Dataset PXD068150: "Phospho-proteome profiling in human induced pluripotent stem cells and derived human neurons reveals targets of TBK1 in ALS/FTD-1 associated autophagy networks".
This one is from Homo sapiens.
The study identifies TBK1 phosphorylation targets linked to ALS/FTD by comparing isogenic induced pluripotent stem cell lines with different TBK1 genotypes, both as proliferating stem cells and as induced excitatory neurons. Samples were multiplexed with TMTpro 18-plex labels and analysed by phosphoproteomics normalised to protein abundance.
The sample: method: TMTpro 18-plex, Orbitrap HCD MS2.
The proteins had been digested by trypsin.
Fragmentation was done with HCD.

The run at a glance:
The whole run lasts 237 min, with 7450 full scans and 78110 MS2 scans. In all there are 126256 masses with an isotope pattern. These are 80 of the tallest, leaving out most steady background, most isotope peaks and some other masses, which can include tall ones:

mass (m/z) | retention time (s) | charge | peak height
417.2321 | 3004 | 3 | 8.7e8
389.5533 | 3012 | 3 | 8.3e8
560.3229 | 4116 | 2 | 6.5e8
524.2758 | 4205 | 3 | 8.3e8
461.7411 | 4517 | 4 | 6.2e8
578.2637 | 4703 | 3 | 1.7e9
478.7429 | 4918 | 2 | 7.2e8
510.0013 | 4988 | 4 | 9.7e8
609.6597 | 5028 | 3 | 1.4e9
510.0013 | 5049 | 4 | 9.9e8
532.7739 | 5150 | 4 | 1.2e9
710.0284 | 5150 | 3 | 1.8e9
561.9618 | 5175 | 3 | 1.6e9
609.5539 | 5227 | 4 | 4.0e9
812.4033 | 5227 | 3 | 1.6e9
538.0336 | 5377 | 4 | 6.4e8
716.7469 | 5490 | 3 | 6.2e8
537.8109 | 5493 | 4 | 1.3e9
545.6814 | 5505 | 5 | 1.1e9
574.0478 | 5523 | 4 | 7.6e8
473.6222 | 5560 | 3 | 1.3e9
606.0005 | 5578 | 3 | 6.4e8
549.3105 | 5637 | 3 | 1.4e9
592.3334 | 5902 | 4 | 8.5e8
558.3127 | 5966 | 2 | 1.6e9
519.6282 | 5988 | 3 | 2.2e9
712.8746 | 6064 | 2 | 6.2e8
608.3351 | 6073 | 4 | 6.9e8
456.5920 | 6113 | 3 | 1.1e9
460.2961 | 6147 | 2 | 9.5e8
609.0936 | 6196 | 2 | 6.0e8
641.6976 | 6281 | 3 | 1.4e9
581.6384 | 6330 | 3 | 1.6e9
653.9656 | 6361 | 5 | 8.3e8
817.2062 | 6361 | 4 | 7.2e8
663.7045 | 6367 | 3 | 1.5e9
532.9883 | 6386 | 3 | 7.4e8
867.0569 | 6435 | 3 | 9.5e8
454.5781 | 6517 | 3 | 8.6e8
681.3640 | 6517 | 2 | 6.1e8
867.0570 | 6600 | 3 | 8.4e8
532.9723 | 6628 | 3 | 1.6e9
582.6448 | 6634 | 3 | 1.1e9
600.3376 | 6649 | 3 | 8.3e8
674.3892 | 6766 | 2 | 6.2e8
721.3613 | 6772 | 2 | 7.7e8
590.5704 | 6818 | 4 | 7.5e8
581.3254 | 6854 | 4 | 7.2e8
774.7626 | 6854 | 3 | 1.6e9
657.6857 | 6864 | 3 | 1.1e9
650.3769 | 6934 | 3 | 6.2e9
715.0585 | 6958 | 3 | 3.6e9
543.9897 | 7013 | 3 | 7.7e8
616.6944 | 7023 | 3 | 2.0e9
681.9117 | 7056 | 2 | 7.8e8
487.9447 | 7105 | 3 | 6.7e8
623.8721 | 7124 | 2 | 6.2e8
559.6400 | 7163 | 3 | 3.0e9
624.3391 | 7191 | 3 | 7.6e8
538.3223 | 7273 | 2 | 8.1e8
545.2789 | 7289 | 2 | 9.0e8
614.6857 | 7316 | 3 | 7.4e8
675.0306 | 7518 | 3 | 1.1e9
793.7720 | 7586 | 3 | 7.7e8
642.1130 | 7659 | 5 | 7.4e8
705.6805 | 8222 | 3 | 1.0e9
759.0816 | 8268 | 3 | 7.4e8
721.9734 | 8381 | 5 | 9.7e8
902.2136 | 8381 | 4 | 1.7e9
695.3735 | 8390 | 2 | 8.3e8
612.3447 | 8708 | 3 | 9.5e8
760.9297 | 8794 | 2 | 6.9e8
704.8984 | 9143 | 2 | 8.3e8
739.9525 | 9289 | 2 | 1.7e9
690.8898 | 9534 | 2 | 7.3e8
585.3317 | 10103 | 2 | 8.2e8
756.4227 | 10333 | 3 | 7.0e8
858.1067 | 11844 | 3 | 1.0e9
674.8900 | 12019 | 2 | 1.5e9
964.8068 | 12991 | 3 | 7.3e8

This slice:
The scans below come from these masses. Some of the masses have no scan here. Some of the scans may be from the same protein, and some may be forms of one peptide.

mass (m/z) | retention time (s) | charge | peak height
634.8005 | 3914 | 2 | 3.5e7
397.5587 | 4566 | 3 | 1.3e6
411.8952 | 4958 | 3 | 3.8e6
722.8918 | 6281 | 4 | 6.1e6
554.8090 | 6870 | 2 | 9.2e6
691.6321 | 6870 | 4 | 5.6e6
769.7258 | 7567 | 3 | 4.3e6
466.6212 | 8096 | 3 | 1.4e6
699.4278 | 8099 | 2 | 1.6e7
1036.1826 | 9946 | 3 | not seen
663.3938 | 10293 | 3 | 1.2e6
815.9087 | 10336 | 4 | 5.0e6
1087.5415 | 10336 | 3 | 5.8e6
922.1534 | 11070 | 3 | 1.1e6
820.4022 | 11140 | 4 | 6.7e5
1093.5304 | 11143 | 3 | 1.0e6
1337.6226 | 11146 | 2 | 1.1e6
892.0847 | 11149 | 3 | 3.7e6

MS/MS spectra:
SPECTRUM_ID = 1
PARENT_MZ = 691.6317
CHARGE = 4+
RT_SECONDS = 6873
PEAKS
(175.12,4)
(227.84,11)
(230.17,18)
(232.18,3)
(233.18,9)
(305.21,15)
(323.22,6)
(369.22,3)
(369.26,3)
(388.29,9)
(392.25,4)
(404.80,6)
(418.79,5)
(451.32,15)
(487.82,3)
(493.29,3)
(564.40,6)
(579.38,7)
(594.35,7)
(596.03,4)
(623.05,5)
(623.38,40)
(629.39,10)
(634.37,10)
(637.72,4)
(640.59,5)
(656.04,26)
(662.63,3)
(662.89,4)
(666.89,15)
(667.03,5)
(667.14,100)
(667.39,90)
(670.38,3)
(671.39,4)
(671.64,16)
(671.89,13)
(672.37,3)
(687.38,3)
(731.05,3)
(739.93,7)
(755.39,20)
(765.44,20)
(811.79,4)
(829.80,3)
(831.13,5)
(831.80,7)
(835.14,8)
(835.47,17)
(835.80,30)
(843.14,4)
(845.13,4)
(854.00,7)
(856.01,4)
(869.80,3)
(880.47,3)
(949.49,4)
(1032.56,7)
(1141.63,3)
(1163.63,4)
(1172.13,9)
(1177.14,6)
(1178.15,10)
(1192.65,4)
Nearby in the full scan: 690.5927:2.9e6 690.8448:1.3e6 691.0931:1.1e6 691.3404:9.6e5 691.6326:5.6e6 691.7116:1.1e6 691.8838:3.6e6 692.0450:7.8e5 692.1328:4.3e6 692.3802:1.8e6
Identified fragments: 451.32 -> y1, 579.38 -> y2, 765.44 -> y4, 880.47 -> y5, 670.38 -> y9+++, 392.25 -> b1, 493.29 -> b2, 755.39 -> b4, 594.35 -> b5++, 667.03 -> b9+++, 949.49 -> y6-H3PO4, 739.93 -> y8-H3PO4++, 667.14 -> precursor-H3PO4++++, 687.38 -> precursor-NH3++++, 305.21 -> cleaved tag, 667.39 -> precursor-H3PO4++++ 13C
Interpretation: [+304.2071]-STFDK[+304.2071]PK[+304.2071]S[+79.9663]DGEQK[+304.2071]
ID confidence: 99%

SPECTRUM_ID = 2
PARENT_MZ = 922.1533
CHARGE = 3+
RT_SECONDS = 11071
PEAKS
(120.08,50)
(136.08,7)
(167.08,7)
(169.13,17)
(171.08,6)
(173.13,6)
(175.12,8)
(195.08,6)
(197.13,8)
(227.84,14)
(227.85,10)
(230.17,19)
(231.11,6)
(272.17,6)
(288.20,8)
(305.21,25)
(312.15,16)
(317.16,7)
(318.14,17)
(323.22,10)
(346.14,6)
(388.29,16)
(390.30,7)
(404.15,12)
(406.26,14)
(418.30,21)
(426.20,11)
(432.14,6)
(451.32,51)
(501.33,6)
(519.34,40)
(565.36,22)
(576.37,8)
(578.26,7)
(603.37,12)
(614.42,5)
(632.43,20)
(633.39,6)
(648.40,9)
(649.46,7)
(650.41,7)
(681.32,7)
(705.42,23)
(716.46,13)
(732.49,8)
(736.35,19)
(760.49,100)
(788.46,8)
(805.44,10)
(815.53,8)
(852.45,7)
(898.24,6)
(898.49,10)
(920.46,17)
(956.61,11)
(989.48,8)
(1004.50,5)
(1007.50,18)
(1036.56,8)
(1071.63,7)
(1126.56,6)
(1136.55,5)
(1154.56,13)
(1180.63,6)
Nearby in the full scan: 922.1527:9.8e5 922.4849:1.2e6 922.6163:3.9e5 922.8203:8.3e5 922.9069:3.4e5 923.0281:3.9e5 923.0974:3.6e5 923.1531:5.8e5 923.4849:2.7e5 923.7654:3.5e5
Identified fragments: 451.32 -> y1, 565.36 -> y2, 418.30 -> b1, 519.34 -> b2, 632.43 -> b3, 760.49 -> b4, 956.61 -> b6, 1071.63 -> b7, 648.40 -> y3-H3PO4, 705.42 -> y4-H3PO4, 852.45 -> y5-H3PO4, 1180.63 -> y8-H3PO4, 501.33 -> b2-H2O, 614.42 -> b3-H2O, 390.30 -> a1, 732.49 -> a4, 312.15 -> int PVD, 426.20 -> int PVDN, 305.21 -> cleaved tag
Interpretation: [+304.2071]-LTLQPVDNSTISLQM[+15.9949]GT[+79.9663]NK[+304.2071]
ID confidence: 98%

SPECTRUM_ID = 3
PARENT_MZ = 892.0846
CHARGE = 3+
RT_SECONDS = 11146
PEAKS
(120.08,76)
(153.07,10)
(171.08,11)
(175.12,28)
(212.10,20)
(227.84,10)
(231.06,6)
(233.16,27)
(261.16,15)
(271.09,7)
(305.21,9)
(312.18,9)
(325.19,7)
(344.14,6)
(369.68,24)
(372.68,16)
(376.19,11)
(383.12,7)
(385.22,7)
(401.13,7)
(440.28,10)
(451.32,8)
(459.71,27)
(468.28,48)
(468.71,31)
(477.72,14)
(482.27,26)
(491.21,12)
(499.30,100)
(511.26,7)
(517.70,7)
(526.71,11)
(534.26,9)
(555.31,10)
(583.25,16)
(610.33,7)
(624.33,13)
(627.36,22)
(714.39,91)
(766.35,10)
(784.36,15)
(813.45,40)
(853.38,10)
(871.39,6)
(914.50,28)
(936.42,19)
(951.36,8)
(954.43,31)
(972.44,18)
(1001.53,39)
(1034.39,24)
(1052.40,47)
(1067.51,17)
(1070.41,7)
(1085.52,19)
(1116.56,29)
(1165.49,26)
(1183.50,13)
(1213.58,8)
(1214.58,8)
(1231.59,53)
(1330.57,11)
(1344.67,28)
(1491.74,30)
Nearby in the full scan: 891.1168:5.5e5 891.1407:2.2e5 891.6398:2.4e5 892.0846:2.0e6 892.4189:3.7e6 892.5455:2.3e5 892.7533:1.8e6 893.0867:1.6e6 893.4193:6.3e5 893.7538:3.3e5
Identified fragments: 175.12 -> y1, 499.30 -> y4, 627.36 -> y5, 714.39 -> y6, 813.45 -> y7, 914.50 -> y8, 1001.53 -> y9, 1116.56 -> y10, 1231.59 -> y11, 1344.67 -> y12, 1491.74 -> y13, 468.28 -> b1, 555.31 -> b2, 1070.41 -> b6, 1183.50 -> b7, 1330.57 -> b8, 385.22 -> y3-NH3, 482.27 -> y4-NH3, 610.33 -> y5-NH3, 1213.58 -> y11-H2O, 624.33 -> b3-H3PO4, 784.36 -> b4-H3PO4, 871.39 -> b5-H3PO4, 951.36 -> b5-H2O, 972.44 -> b6-H3PO4, 1052.40 -> b6-H2O, 1085.52 -> b7-H3PO4, 1165.49 -> b7-H2O, 440.28 -> a1, 212.10 -> int PN, 231.06 -> int DD, 233.16 -> int IF-CO, 261.16 -> int IF, 325.19 -> int PNL, 344.14 -> int LDD, 376.19 -> int FLD, 491.21 -> int FLDD, 120.08 -> imm. F, 305.21 -> cleaved tag, 1214.58 -> y11-H2O 13C
Interpretation: [+304.2071]-YSS[+79.9663]C[+57.0215]STIFLDDSTVSQPNLR
ID confidence: 95%

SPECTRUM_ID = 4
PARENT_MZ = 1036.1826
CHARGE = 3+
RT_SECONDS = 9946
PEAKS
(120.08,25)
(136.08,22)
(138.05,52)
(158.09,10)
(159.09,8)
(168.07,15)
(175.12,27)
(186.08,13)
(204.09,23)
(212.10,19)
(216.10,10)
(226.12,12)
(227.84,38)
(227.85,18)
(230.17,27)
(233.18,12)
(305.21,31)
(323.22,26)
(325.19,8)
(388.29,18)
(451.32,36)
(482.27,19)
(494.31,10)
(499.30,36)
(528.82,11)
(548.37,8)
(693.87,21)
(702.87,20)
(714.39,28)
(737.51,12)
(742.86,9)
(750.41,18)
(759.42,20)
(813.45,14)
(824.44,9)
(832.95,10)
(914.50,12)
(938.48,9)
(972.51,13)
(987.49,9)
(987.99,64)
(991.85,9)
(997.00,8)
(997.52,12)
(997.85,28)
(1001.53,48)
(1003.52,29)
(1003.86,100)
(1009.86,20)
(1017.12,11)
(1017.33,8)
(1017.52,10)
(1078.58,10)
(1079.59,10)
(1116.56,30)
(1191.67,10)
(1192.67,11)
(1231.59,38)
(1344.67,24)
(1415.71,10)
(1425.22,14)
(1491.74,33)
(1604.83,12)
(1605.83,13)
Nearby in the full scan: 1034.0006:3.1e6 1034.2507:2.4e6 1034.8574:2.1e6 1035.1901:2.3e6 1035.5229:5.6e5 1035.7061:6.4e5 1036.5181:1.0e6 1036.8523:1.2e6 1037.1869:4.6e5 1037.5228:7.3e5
Against scan 3, this peptide measures about 432.29 Da heavier. Shared peaks include scan 3's y6, y7, y8, y9, y10, y11, y12 and y13.
Identified fragments: 175.12 -> y1, 499.30 -> y4, 714.39 -> y6, 813.45 -> y7, 914.50 -> y8, 1001.53 -> y9, 1116.56 -> y10, 1231.59 -> y11, 1344.67 -> y12, 1491.74 -> y13, 1604.83 -> y14, 737.51 -> b1, 494.31 -> b3++, 938.48 -> b10++, 158.09 -> y1-NH3, 482.27 -> y4-NH3, 528.82 -> b4-H3PO4++, 702.87 -> b7-H3PO4++, 742.86 -> b7-H2O++, 759.42 -> b8-H3PO4++, 832.95 -> b9-H3PO4++, 1003.52 -> precursor-H3PO4+++, 325.19 -> int PNL, 120.08 -> imm. F, 136.08 -> imm. Y, 305.21 -> cleaved tag, 1605.83 -> y14 13C
Interpretation: [+304.2071]-K[+304.2071]YSS[+79.9663]C[+57.0215]STIFLDDSTVSQPNLR
ID confidence: 80%
Also possible: [+304.2071]-K[+304.2071]YS[+79.9663]SC[+57.0215]STIFLDDSTVSQPNLR (prob. 10%)
Positional isomers that this scan does not fully resolve.

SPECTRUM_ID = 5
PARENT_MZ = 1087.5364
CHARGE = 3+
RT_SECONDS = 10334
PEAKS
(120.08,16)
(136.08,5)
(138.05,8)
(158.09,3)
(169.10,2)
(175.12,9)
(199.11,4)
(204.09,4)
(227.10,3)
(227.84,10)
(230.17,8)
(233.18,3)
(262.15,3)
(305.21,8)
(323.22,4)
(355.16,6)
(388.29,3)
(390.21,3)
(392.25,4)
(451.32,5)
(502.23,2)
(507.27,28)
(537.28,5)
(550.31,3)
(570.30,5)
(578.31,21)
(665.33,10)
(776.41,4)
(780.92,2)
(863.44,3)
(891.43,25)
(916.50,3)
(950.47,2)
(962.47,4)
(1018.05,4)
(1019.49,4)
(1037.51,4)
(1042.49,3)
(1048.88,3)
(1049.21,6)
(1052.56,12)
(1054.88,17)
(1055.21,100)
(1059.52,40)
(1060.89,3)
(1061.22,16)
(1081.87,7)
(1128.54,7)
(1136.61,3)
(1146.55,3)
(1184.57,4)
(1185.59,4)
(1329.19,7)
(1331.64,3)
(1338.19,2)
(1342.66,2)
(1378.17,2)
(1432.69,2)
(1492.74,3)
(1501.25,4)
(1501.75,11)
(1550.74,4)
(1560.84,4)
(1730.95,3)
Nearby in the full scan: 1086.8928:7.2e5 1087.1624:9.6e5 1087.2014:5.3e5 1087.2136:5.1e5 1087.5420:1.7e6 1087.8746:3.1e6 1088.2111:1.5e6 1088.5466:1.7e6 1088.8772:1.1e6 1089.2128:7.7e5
Identified fragments: 175.12 -> y1, 262.15 -> y2, 390.21 -> y3, 537.28 -> y4, 665.33 -> y5, 891.43 -> y7, 962.47 -> y8, 1059.52 -> y9, 392.25 -> b1, 507.27 -> b2, 578.31 -> b3, 776.41 -> b5, 863.44 -> b6, 950.47 -> b7, 1037.51 -> b8, 1184.57 -> b9, 1331.64 -> b10, 1432.69 -> b11, 1018.05 -> b14++, 1185.59 -> b17++, 158.09 -> y1-NH3, 1042.49 -> y9-NH3, 1128.54 -> y10-H3PO4, 1560.84 -> y11-H3PO4, 780.92 -> y11-H3PO4++, 1730.95 -> y13-H3PO4, 916.50 -> y14-H3PO4++, 1019.49 -> b8-H2O, 1052.56 -> b15-H3PO4++, 1136.61 -> b17-H3PO4++, 550.31 -> a3, 1054.88 -> precursor-H3PO4+++, 1081.87 -> precursor-NH3+++, 169.10 -> int AP, 199.11 -> int PT, 227.10 -> int PE, 355.16 -> int PEQ, 502.23 -> int PEQF, 120.08 -> imm. F, 305.21 -> cleaved tag
Interpretation: [+304.2071]-SDAPTSSSFFTGLK[+304.2071]S[+79.9663]PAPEQFQSR
ID confidence: 90%

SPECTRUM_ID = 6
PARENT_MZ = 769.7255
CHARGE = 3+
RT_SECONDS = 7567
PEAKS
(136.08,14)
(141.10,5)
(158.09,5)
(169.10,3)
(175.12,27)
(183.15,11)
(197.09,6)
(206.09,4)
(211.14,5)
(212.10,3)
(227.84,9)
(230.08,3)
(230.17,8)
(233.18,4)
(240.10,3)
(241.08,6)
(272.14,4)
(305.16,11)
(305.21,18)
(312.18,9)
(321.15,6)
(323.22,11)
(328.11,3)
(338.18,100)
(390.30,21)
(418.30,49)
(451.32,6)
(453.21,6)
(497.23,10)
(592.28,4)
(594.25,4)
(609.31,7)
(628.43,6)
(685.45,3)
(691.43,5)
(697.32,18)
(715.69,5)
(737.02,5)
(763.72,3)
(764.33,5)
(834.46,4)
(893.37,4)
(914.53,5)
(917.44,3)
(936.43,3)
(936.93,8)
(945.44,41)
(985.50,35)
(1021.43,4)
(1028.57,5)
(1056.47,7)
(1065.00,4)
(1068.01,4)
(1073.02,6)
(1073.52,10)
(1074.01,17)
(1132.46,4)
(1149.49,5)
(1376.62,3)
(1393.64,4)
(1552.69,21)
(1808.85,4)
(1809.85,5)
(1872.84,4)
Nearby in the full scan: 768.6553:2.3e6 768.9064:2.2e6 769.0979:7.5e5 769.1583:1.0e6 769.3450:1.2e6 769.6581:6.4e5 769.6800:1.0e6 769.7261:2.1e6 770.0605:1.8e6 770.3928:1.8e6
Identified fragments: 175.12 -> y1, 338.18 -> y2, 453.21 -> y3, 609.31 -> y4, 305.16 -> y4++, 1393.64 -> y11, 697.32 -> y11++, 945.44 -> y16++, 418.30 -> b1, 628.43 -> b3, 685.45 -> b4, 914.53 -> b6, 1028.57 -> b7, 985.50 -> b15++, 158.09 -> y1-NH3, 321.15 -> y2-NH3, 592.28 -> y4-NH3, 764.33 -> y6-NH3, 893.37 -> y7-NH3, 1021.43 -> y8-NH3, 1149.49 -> y9-NH3, 1376.62 -> y11-NH3, 1872.84 -> y16-NH3, 936.43 -> y16-H2O++, 936.93 -> y16-NH3++, 390.30 -> a1, 763.72 -> precursor-H2O+++, 183.15 -> int PL-CO, 211.14 -> int PL, 230.08 -> int ND, 272.14 -> int DR, 497.23 -> int PLGND, 136.08 -> imm. Y, 305.21 -> cleaved tag
Interpretation: [+304.2071]-IPLGNDNIQQEGDRDYR
ID confidence: 99%

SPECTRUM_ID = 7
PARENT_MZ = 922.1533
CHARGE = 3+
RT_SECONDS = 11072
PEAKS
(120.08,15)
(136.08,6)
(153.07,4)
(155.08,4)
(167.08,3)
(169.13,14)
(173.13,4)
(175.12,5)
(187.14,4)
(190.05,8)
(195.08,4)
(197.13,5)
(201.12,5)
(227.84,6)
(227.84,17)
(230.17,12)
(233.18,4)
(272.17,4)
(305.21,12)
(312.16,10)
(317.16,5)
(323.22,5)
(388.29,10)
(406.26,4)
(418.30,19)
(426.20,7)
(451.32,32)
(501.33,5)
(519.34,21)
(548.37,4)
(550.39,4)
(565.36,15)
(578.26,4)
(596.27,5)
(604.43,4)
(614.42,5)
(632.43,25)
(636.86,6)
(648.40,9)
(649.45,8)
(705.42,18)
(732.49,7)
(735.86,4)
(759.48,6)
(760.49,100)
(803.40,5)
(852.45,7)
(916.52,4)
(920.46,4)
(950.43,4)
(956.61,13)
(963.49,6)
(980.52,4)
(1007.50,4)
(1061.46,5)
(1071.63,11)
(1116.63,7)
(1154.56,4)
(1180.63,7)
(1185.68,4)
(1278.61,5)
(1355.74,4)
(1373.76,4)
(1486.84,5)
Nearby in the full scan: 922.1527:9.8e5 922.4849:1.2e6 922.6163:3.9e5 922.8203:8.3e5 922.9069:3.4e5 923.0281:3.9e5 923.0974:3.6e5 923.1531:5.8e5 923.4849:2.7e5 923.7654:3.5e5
The same precursor as scan 2 and at about the same time. Recurring here: scan 2's b1, b2, b3, b4, b6, b7, y1 and y2.
Identified fragments: 451.32 -> y1, 565.36 -> y2, 803.40 -> y4, 950.43 -> y5, 1278.61 -> y8, 418.30 -> b1, 519.34 -> b2, 632.43 -> b3, 760.49 -> b4, 956.61 -> b6, 1071.63 -> b7, 1185.68 -> b8, 1373.76 -> b10, 1486.84 -> b11, 648.40 -> y3-H3PO4, 705.42 -> y4-H3PO4, 852.45 -> y5-H3PO4, 980.52 -> y6-H3PO4, 1061.46 -> y6-NH3, 1180.63 -> y8-H3PO4, 501.33 -> b2-H2O, 614.42 -> b3-H2O, 1355.74 -> b10-H2O, 604.43 -> a3, 732.49 -> a4, 169.13 -> int PV-CO, 173.13 -> int IS-CO, 197.13 -> int PV, 201.12 -> int IS, 312.16 -> int PVD, 426.20 -> int PVDN, 305.21 -> cleaved tag
Interpretation: [+304.2071]-LTLQPVDNSTISLQM[+15.9949]GT[+79.9663]NK[+304.2071]
ID confidence: 99%

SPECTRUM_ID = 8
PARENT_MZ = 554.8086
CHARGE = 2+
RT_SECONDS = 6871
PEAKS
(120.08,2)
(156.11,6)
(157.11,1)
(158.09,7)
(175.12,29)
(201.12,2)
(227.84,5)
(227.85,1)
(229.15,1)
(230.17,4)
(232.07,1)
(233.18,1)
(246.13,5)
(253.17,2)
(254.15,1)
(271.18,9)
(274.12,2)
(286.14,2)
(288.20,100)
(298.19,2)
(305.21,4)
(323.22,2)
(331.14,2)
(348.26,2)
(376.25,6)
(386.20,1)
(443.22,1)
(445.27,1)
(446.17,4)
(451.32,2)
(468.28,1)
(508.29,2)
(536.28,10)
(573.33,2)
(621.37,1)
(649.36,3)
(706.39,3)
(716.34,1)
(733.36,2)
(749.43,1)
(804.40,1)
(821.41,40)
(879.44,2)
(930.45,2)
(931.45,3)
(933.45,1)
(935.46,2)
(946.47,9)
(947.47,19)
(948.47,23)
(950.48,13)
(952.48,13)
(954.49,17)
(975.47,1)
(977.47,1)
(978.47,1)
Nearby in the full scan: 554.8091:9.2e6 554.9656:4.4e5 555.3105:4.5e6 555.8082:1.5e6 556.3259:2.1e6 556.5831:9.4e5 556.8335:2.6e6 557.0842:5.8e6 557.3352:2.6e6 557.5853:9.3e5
Identified fragments: 175.12 -> y1, 288.20 -> y2, 573.33 -> y5, 733.36 -> y6, 376.25 -> b1, 536.28 -> b2, 649.36 -> b3, 706.39 -> b4, 821.41 -> b5, 157.11 -> y1-H2O, 158.09 -> y1-NH3, 271.18 -> y2-NH3, 386.20 -> y3-NH3, 443.22 -> y4-NH3, 716.34 -> y6-NH3, 348.26 -> a1, 508.29 -> a2, 621.37 -> a3, 246.13 -> int C[+57.0215]L-CO, 274.12 -> int C[+57.0215]L, 286.14 -> int LGD, 331.14 -> int C[+57.0215]LG, 446.17 -> int C[+57.0215]LGD, 305.21 -> cleaved tag
Interpretation: [+304.2071]-AC[+57.0215]LGDLR
ID confidence: 99%

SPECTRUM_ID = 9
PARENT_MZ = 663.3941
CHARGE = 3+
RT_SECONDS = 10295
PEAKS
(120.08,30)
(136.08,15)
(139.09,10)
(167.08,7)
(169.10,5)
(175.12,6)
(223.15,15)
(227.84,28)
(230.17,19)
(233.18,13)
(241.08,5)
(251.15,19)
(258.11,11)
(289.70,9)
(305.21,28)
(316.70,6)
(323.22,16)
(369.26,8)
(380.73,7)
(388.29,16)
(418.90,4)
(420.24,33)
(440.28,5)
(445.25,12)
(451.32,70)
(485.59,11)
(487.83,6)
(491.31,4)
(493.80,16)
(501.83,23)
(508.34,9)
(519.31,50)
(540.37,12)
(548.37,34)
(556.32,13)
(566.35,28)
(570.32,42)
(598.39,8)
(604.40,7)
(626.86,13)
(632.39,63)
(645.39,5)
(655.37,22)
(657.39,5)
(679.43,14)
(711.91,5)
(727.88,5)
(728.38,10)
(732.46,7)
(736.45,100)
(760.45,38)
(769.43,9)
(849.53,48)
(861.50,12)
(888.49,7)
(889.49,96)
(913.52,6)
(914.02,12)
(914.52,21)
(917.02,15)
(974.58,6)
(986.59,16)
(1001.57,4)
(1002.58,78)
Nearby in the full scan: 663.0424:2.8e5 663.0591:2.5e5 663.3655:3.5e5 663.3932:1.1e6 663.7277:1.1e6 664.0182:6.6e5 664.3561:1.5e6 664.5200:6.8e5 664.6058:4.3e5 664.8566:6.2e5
Identified fragments: 451.32 -> y1, 566.35 -> y2, 679.43 -> y3, 736.45 -> y4, 849.53 -> y5, 986.59 -> y6, 493.80 -> y6++, 420.24 -> b1, 519.31 -> b2, 632.39 -> b3, 760.45 -> b4, 889.49 -> b5, 1002.58 -> b6, 570.32 -> b7++, 626.86 -> b8++, 655.37 -> b9++, 711.91 -> b10++, 769.43 -> b11++, 491.31 -> a2, 604.40 -> a3, 732.46 -> a4, 861.50 -> a5, 974.58 -> a6, 657.39 -> precursor-H2O+++, 223.15 -> int LH-CO, 251.15 -> int LH, 258.11 -> int QE, 305.21 -> cleaved tag
Interpretation: [+304.2071]-DVIQELHLGLDK[+304.2071]
ID confidence: 99%

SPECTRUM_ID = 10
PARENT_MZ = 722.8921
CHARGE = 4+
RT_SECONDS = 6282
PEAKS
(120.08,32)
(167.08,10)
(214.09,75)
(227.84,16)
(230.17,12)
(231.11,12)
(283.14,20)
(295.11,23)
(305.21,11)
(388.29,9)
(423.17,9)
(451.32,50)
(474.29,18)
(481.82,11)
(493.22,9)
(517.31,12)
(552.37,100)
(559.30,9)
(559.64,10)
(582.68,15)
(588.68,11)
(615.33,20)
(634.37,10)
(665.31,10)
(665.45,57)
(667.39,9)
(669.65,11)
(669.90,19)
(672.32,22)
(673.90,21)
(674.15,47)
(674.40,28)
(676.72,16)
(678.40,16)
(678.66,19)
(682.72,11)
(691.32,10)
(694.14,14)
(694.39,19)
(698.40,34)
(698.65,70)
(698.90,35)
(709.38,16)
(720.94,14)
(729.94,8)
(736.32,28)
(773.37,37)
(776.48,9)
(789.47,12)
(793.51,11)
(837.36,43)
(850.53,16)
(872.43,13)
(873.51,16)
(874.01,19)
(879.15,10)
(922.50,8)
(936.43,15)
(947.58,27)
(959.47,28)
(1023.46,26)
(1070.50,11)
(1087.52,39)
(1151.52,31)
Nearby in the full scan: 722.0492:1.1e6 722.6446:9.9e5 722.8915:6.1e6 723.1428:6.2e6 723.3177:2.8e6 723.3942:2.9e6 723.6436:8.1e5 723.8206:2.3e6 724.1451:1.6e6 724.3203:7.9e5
Identified fragments: 451.32 -> y1, 552.37 -> y2, 665.45 -> y3, 793.51 -> y4, 850.53 -> y5, 947.58 -> y6, 474.29 -> y6++, 559.30 -> b8+++, 776.48 -> y4-NH3, 481.82 -> b3-H3PO4++, 720.94 -> b7-H3PO4++, 789.47 -> b8-H3PO4++, 922.50 -> b10-H3PO4++, 698.40 -> precursor-H3PO4++++, 283.14 -> int PGQ, 305.21 -> cleaved tag, 559.64 -> b8+++ 13C, 698.65 -> precursor-H3PO4++++ 13C, 698.90 -> precursor-H3PO4++++ 13C2
Interpretation: [+304.2071]-RK[+304.2071]S[+79.9663]NHLNHVS[+79.9663]PGQLTK[+304.2071]
ID confidence: 99%

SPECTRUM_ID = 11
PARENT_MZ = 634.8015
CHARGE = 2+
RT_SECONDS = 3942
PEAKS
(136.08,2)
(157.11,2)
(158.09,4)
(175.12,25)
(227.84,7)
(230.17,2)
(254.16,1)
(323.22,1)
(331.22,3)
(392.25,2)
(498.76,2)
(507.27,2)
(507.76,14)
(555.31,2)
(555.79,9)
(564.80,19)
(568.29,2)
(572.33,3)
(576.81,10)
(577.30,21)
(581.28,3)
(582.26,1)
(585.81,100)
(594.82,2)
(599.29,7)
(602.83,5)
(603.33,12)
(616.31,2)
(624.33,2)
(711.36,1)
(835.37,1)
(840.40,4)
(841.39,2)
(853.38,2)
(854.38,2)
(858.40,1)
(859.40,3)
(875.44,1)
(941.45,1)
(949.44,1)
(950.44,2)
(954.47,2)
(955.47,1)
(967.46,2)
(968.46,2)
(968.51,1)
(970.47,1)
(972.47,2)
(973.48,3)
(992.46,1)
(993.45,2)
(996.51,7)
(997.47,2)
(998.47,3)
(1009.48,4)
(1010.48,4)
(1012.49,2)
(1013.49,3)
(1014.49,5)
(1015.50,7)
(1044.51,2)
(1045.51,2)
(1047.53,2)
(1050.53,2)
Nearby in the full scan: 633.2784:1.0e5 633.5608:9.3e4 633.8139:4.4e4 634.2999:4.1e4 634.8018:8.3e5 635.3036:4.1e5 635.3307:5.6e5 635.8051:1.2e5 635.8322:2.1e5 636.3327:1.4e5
Identified fragments: 175.12 -> y1, 331.22 -> y2, 392.25 -> b1, 555.31 -> b2, 157.11 -> y1-H2O, 158.09 -> y1-NH3, 616.31 -> y5-H3PO4, 624.33 -> b3-H3PO4, 711.36 -> b4-H3PO4, 840.40 -> b5-H3PO4, 996.51 -> b6-H3PO4, 498.76 -> b6-H3PO4++, 585.81 -> precursor-H3PO4++, 136.08 -> imm. Y
Interpretation: [+304.2071]-SYS[+79.9663]SERR
ID confidence: 55%
Also possible: [+304.2071]-SYSS[+79.9663]ERR (prob. 45%)
Positional isomers that this scan does not fully resolve.

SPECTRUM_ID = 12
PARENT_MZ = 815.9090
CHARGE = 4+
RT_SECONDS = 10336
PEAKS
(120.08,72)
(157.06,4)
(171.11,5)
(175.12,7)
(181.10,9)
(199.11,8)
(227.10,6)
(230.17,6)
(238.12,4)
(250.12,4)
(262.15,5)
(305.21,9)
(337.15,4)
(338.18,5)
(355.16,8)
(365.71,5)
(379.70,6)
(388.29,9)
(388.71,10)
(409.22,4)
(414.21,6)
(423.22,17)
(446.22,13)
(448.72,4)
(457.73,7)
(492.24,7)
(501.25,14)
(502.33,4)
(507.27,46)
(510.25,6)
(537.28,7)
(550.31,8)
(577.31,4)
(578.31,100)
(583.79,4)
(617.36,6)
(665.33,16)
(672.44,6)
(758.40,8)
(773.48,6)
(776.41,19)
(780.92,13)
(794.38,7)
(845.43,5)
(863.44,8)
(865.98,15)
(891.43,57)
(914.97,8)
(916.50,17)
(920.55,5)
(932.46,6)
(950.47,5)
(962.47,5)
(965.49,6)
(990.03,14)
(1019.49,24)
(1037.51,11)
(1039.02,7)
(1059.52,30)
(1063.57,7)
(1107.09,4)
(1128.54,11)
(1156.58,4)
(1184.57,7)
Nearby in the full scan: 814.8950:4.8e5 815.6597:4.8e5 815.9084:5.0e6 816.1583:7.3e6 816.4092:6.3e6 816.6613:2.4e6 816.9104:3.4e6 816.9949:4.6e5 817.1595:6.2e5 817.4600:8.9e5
Same neutral mass as scan 5, at another charge and at about the same time. Recurring here: scan 5's b9, y1, y2, y4, y5, y7, y8 and y9.
Identified fragments: 175.12 -> y1, 262.15 -> y2, 537.28 -> y4, 665.33 -> y5, 794.38 -> y6, 891.43 -> y7, 446.22 -> y7++, 962.47 -> y8, 1059.52 -> y9, 914.97 -> y13++, 965.49 -> y14++, 1039.02 -> y15++, 507.27 -> b2, 578.31 -> b3, 776.41 -> b5, 863.44 -> b6, 950.47 -> b7, 1037.51 -> b8, 1184.57 -> b9, 1128.54 -> y10-H3PO4, 780.92 -> y11-H3PO4++, 865.98 -> y13-H3PO4++, 916.50 -> y14-H3PO4++, 990.03 -> y15-H3PO4++, 1063.57 -> y16-H3PO4++, 1107.09 -> y17-H3PO4++, 758.40 -> b5-H2O, 845.43 -> b6-H2O, 932.46 -> b7-H2O, 1019.49 -> b8-H2O, 550.31 -> a3, 1156.58 -> a9, 171.11 -> int GL, 181.10 -> int PT-H2O, 199.11 -> int PT, 227.10 -> int PE, 337.15 -> int PEQ-H2O, 355.16 -> int PEQ, 120.08 -> imm. F, 305.21 -> cleaved tag
Interpretation: [+304.2071]-SDAPTSSSFFTGLK[+304.2071]S[+79.9663]PAPEQFQSR
ID confidence: 99%

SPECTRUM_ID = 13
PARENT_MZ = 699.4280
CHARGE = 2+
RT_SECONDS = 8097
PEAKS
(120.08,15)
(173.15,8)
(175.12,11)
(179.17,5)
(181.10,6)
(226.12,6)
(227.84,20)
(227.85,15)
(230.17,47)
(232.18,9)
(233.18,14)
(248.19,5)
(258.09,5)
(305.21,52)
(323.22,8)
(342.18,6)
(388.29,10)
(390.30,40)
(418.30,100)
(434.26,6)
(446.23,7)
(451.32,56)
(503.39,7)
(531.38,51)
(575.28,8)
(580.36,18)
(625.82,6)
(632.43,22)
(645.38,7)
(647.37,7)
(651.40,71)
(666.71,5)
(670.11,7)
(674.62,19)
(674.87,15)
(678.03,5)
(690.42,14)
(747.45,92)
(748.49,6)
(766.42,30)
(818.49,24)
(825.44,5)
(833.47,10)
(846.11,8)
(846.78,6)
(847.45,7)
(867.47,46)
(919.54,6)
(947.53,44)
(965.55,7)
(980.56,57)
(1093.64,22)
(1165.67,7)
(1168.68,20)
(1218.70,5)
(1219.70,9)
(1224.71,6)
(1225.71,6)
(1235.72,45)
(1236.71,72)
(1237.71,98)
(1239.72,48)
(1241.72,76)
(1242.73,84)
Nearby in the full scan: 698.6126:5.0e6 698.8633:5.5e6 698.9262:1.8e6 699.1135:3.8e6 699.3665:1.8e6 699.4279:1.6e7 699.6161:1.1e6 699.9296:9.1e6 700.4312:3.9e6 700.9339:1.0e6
Identified fragments: 451.32 -> y1, 580.36 -> y2, 651.40 -> y3, 766.42 -> y4, 867.47 -> y5, 980.56 -> y6, 418.30 -> b1, 531.38 -> b2, 632.43 -> b3, 747.45 -> b4, 818.49 -> b5, 947.53 -> b6, 390.30 -> a1, 503.39 -> a2, 919.54 -> a6, 690.42 -> precursor-H2O++, 305.21 -> cleaved tag
Interpretation: [+304.2071]-LLTDAEK[+304.2071]
ID confidence: 99%

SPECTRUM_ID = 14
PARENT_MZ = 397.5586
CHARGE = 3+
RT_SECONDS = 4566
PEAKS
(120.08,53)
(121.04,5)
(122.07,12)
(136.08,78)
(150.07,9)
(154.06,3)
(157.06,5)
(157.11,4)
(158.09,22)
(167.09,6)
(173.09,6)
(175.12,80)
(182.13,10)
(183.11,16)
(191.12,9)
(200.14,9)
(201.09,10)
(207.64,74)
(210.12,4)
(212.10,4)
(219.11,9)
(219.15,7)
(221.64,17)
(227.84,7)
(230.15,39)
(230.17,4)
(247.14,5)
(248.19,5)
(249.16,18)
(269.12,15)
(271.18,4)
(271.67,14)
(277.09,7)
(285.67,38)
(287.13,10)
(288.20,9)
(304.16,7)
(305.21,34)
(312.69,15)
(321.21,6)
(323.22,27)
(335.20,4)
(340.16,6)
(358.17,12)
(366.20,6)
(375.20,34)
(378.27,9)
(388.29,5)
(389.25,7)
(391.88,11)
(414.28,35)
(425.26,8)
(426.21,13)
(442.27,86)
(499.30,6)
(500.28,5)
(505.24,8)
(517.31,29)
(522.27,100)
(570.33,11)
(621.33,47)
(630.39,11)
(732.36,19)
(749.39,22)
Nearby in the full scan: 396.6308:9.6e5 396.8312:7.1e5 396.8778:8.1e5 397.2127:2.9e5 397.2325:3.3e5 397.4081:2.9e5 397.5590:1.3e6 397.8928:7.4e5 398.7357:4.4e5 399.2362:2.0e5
Identified fragments: 175.12 -> y1, 304.16 -> y2, 375.20 -> y3, 522.27 -> y4, 621.33 -> y5, 749.39 -> y6, 442.27 -> b1, 221.64 -> b1++, 570.33 -> b2, 285.67 -> b2++, 335.20 -> b3++, 157.11 -> y1-H2O, 158.09 -> y1-NH3, 287.13 -> y2-NH3, 358.17 -> y3-NH3, 505.24 -> y4-NH3, 732.36 -> y6-NH3, 366.20 -> y6-H2O++, 414.28 -> a1, 391.88 -> precursor-NH3+++, 173.09 -> int AE-CO, 191.12 -> int FA-CO, 201.09 -> int AE, 219.11 -> int FA, 219.15 -> int VF-CO, 247.14 -> int VF, 120.08 -> imm. F, 305.21 -> cleaved tag
Interpretation: [+304.2071]-HQVFAER
ID confidence: 99%

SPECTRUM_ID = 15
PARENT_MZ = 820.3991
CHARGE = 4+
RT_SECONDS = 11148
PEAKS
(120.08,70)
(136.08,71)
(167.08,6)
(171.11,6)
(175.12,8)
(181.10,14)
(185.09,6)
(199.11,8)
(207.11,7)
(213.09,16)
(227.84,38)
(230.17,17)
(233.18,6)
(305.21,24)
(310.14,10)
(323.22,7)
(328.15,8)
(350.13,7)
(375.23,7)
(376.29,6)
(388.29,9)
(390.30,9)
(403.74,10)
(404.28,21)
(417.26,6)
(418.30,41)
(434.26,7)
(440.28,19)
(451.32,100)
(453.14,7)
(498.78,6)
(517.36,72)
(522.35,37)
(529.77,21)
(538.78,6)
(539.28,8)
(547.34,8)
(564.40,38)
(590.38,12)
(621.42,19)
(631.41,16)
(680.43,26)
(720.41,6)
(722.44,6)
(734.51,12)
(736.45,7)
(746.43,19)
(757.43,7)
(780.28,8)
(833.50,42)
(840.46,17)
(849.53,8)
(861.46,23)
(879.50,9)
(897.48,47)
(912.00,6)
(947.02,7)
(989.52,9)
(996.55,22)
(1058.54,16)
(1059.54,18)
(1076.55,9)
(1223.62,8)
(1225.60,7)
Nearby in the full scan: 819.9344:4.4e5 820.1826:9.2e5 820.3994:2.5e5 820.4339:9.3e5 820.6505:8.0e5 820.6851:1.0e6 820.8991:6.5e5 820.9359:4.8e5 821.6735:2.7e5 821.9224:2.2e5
Identified fragments: 451.32 -> y1, 522.35 -> y2, 621.42 -> y3, 736.45 -> y4, 833.50 -> y5, 417.26 -> y5++, 404.28 -> b1, 517.36 -> b2, 680.43 -> b3, 840.46 -> b4, 897.48 -> b5, 996.55 -> b6, 1225.60 -> b8-H2O, 376.29 -> a1, 171.11 -> int VA, 181.10 -> int PT-H2O, 185.09 -> int PD-CO, 199.11 -> int PT, 213.09 -> int PD, 310.14 -> int PTE-H2O, 328.15 -> int PTE, 453.14 -> int EYC[+57.0215], 780.28 -> int PTEYC[+57.0215]E, 136.08 -> imm. Y, 305.21 -> cleaved tag
Interpretation: [+304.2071]-VLYC[+57.0215]GVC[+57.0215]SLPTEYC[+57.0215]EYM[+15.9949]PDVAK[+304.2071]
ID confidence: 99%

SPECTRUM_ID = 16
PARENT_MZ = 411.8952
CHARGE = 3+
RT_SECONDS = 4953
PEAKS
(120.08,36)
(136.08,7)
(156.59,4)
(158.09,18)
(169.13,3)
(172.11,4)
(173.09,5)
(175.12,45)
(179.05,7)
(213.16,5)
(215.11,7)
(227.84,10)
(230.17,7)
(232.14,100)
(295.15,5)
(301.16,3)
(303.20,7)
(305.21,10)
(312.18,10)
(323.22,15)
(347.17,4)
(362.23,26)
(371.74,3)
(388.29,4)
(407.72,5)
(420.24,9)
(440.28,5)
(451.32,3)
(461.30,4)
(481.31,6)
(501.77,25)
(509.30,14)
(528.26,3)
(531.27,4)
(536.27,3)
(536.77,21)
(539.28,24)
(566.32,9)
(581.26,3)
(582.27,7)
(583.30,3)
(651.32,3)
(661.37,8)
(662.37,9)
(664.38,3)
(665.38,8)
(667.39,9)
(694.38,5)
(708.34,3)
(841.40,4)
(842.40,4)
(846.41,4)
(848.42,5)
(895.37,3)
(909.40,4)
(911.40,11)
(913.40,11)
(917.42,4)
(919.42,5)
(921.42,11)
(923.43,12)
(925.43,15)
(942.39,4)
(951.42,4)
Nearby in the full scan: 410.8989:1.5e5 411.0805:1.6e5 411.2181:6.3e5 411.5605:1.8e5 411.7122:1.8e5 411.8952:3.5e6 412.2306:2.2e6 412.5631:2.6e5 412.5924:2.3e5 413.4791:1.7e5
Identified fragments: 175.12 -> y1, 312.18 -> y2, 156.59 -> y2++, 362.23 -> b1, 509.30 -> b2, 566.32 -> b3, 694.38 -> b4, 158.09 -> y1-NH3, 295.15 -> y2-NH3, 651.32 -> y5-NH3, 708.34 -> y6-NH3, 481.31 -> a2, 120.08 -> imm. F, 305.21 -> cleaved tag
Interpretation: [+304.2071]-GFGQEVHR
ID confidence: 99%

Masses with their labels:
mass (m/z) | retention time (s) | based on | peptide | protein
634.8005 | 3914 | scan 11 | [+304.2071]-SYS[+79.9663]SERR (site uncertain) | SCAF8
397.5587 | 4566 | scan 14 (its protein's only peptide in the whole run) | [+304.2071]-HQVFAER | EEPD1 (rests on one peptide)
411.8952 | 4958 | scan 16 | [+304.2071]-GFGQEVHR | SCAF8
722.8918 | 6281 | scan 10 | [+304.2071]-RK[+304.2071]S[+79.9663]NHLNHVS[+79.9663]PGQLTK[+304.2071] | CCNYL1
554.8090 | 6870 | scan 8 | [+304.2071]-AC[+57.0215]LGDLR | SOX3
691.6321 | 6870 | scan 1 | [+304.2071]-STFDK[+304.2071]PK[+304.2071]S[+79.9663]DGEQK[+304.2071] | PPP1R9A
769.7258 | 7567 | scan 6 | [+304.2071]-IPLGNDNIQQEGDRDYR | SCAF8
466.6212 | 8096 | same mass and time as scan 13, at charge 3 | [+304.2071]-LLTDAEK[+304.2071] | SOX3
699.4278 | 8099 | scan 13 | [+304.2071]-LLTDAEK[+304.2071] | SOX3
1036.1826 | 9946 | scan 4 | [+304.2071]-K[+304.2071]YSS[+79.9663]C[+57.0215]STIFLDDSTVSQPNLR (site uncertain) | CCNYL1
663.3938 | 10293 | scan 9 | [+304.2071]-DVIQELHLGLDK[+304.2071] | SH3BP4
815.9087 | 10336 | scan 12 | [+304.2071]-SDAPTSSSFFTGLK[+304.2071]S[+79.9663]PAPEQFQSR | SH3BP4
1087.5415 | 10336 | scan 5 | [+304.2071]-SDAPTSSSFFTGLK[+304.2071]S[+79.9663]PAPEQFQSR | SH3BP4
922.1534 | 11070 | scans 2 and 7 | [+304.2071]-LTLQPVDNSTISLQM[+15.9949]GT[+79.9663]NK[+304.2071] | CNN3
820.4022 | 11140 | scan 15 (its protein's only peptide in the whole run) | [+304.2071]-VLYC[+57.0215]GVC[+57.0215]SLPTEYC[+57.0215]EYM[+15.9949]PDVAK[+304.2071] | DENR (rests on one peptide)
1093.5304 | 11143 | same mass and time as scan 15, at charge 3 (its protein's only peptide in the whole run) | [+304.2071]-VLYC[+57.0215]GVC[+57.0215]SLPTEYC[+57.0215]EYM[+15.9949]PDVAK[+304.2071] | DENR (rests on one peptide)
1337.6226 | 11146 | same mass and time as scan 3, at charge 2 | [+304.2071]-YSS[+79.9663]C[+57.0215]STIFLDDSTVSQPNLR | CCNYL1
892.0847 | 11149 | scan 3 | [+304.2071]-YSS[+79.9663]C[+57.0215]STIFLDDSTVSQPNLR | CCNYL1

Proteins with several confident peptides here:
- Scans 3, 4 and 10: 3 peptides of Cyclin-Y-like protein 1 (CCNYL1, Q8N7R7). These scans cover residues 103-139 of its 359 residues.
- Scans 5, 9 and 12: 2 peptides of SH3 domain-binding protein 4 (SH3BP4, Q9P0V3). These scans cover residues 257-280 and 912-923 of its 963 residues.
- Scans 6, 11 and 16: 3 peptides of SR-related and CTD-associated factor 8 (SCAF8, Q9UPN6). These scans cover residues 445-451, 1001-1017 and 1140-1147 of its 1271 residues.
- Scans 8 and 13: 2 peptides of Transcription factor SOX-3 (SOX3, P41225). These scans cover residues 179-185 and 392-398 of its 446 residues.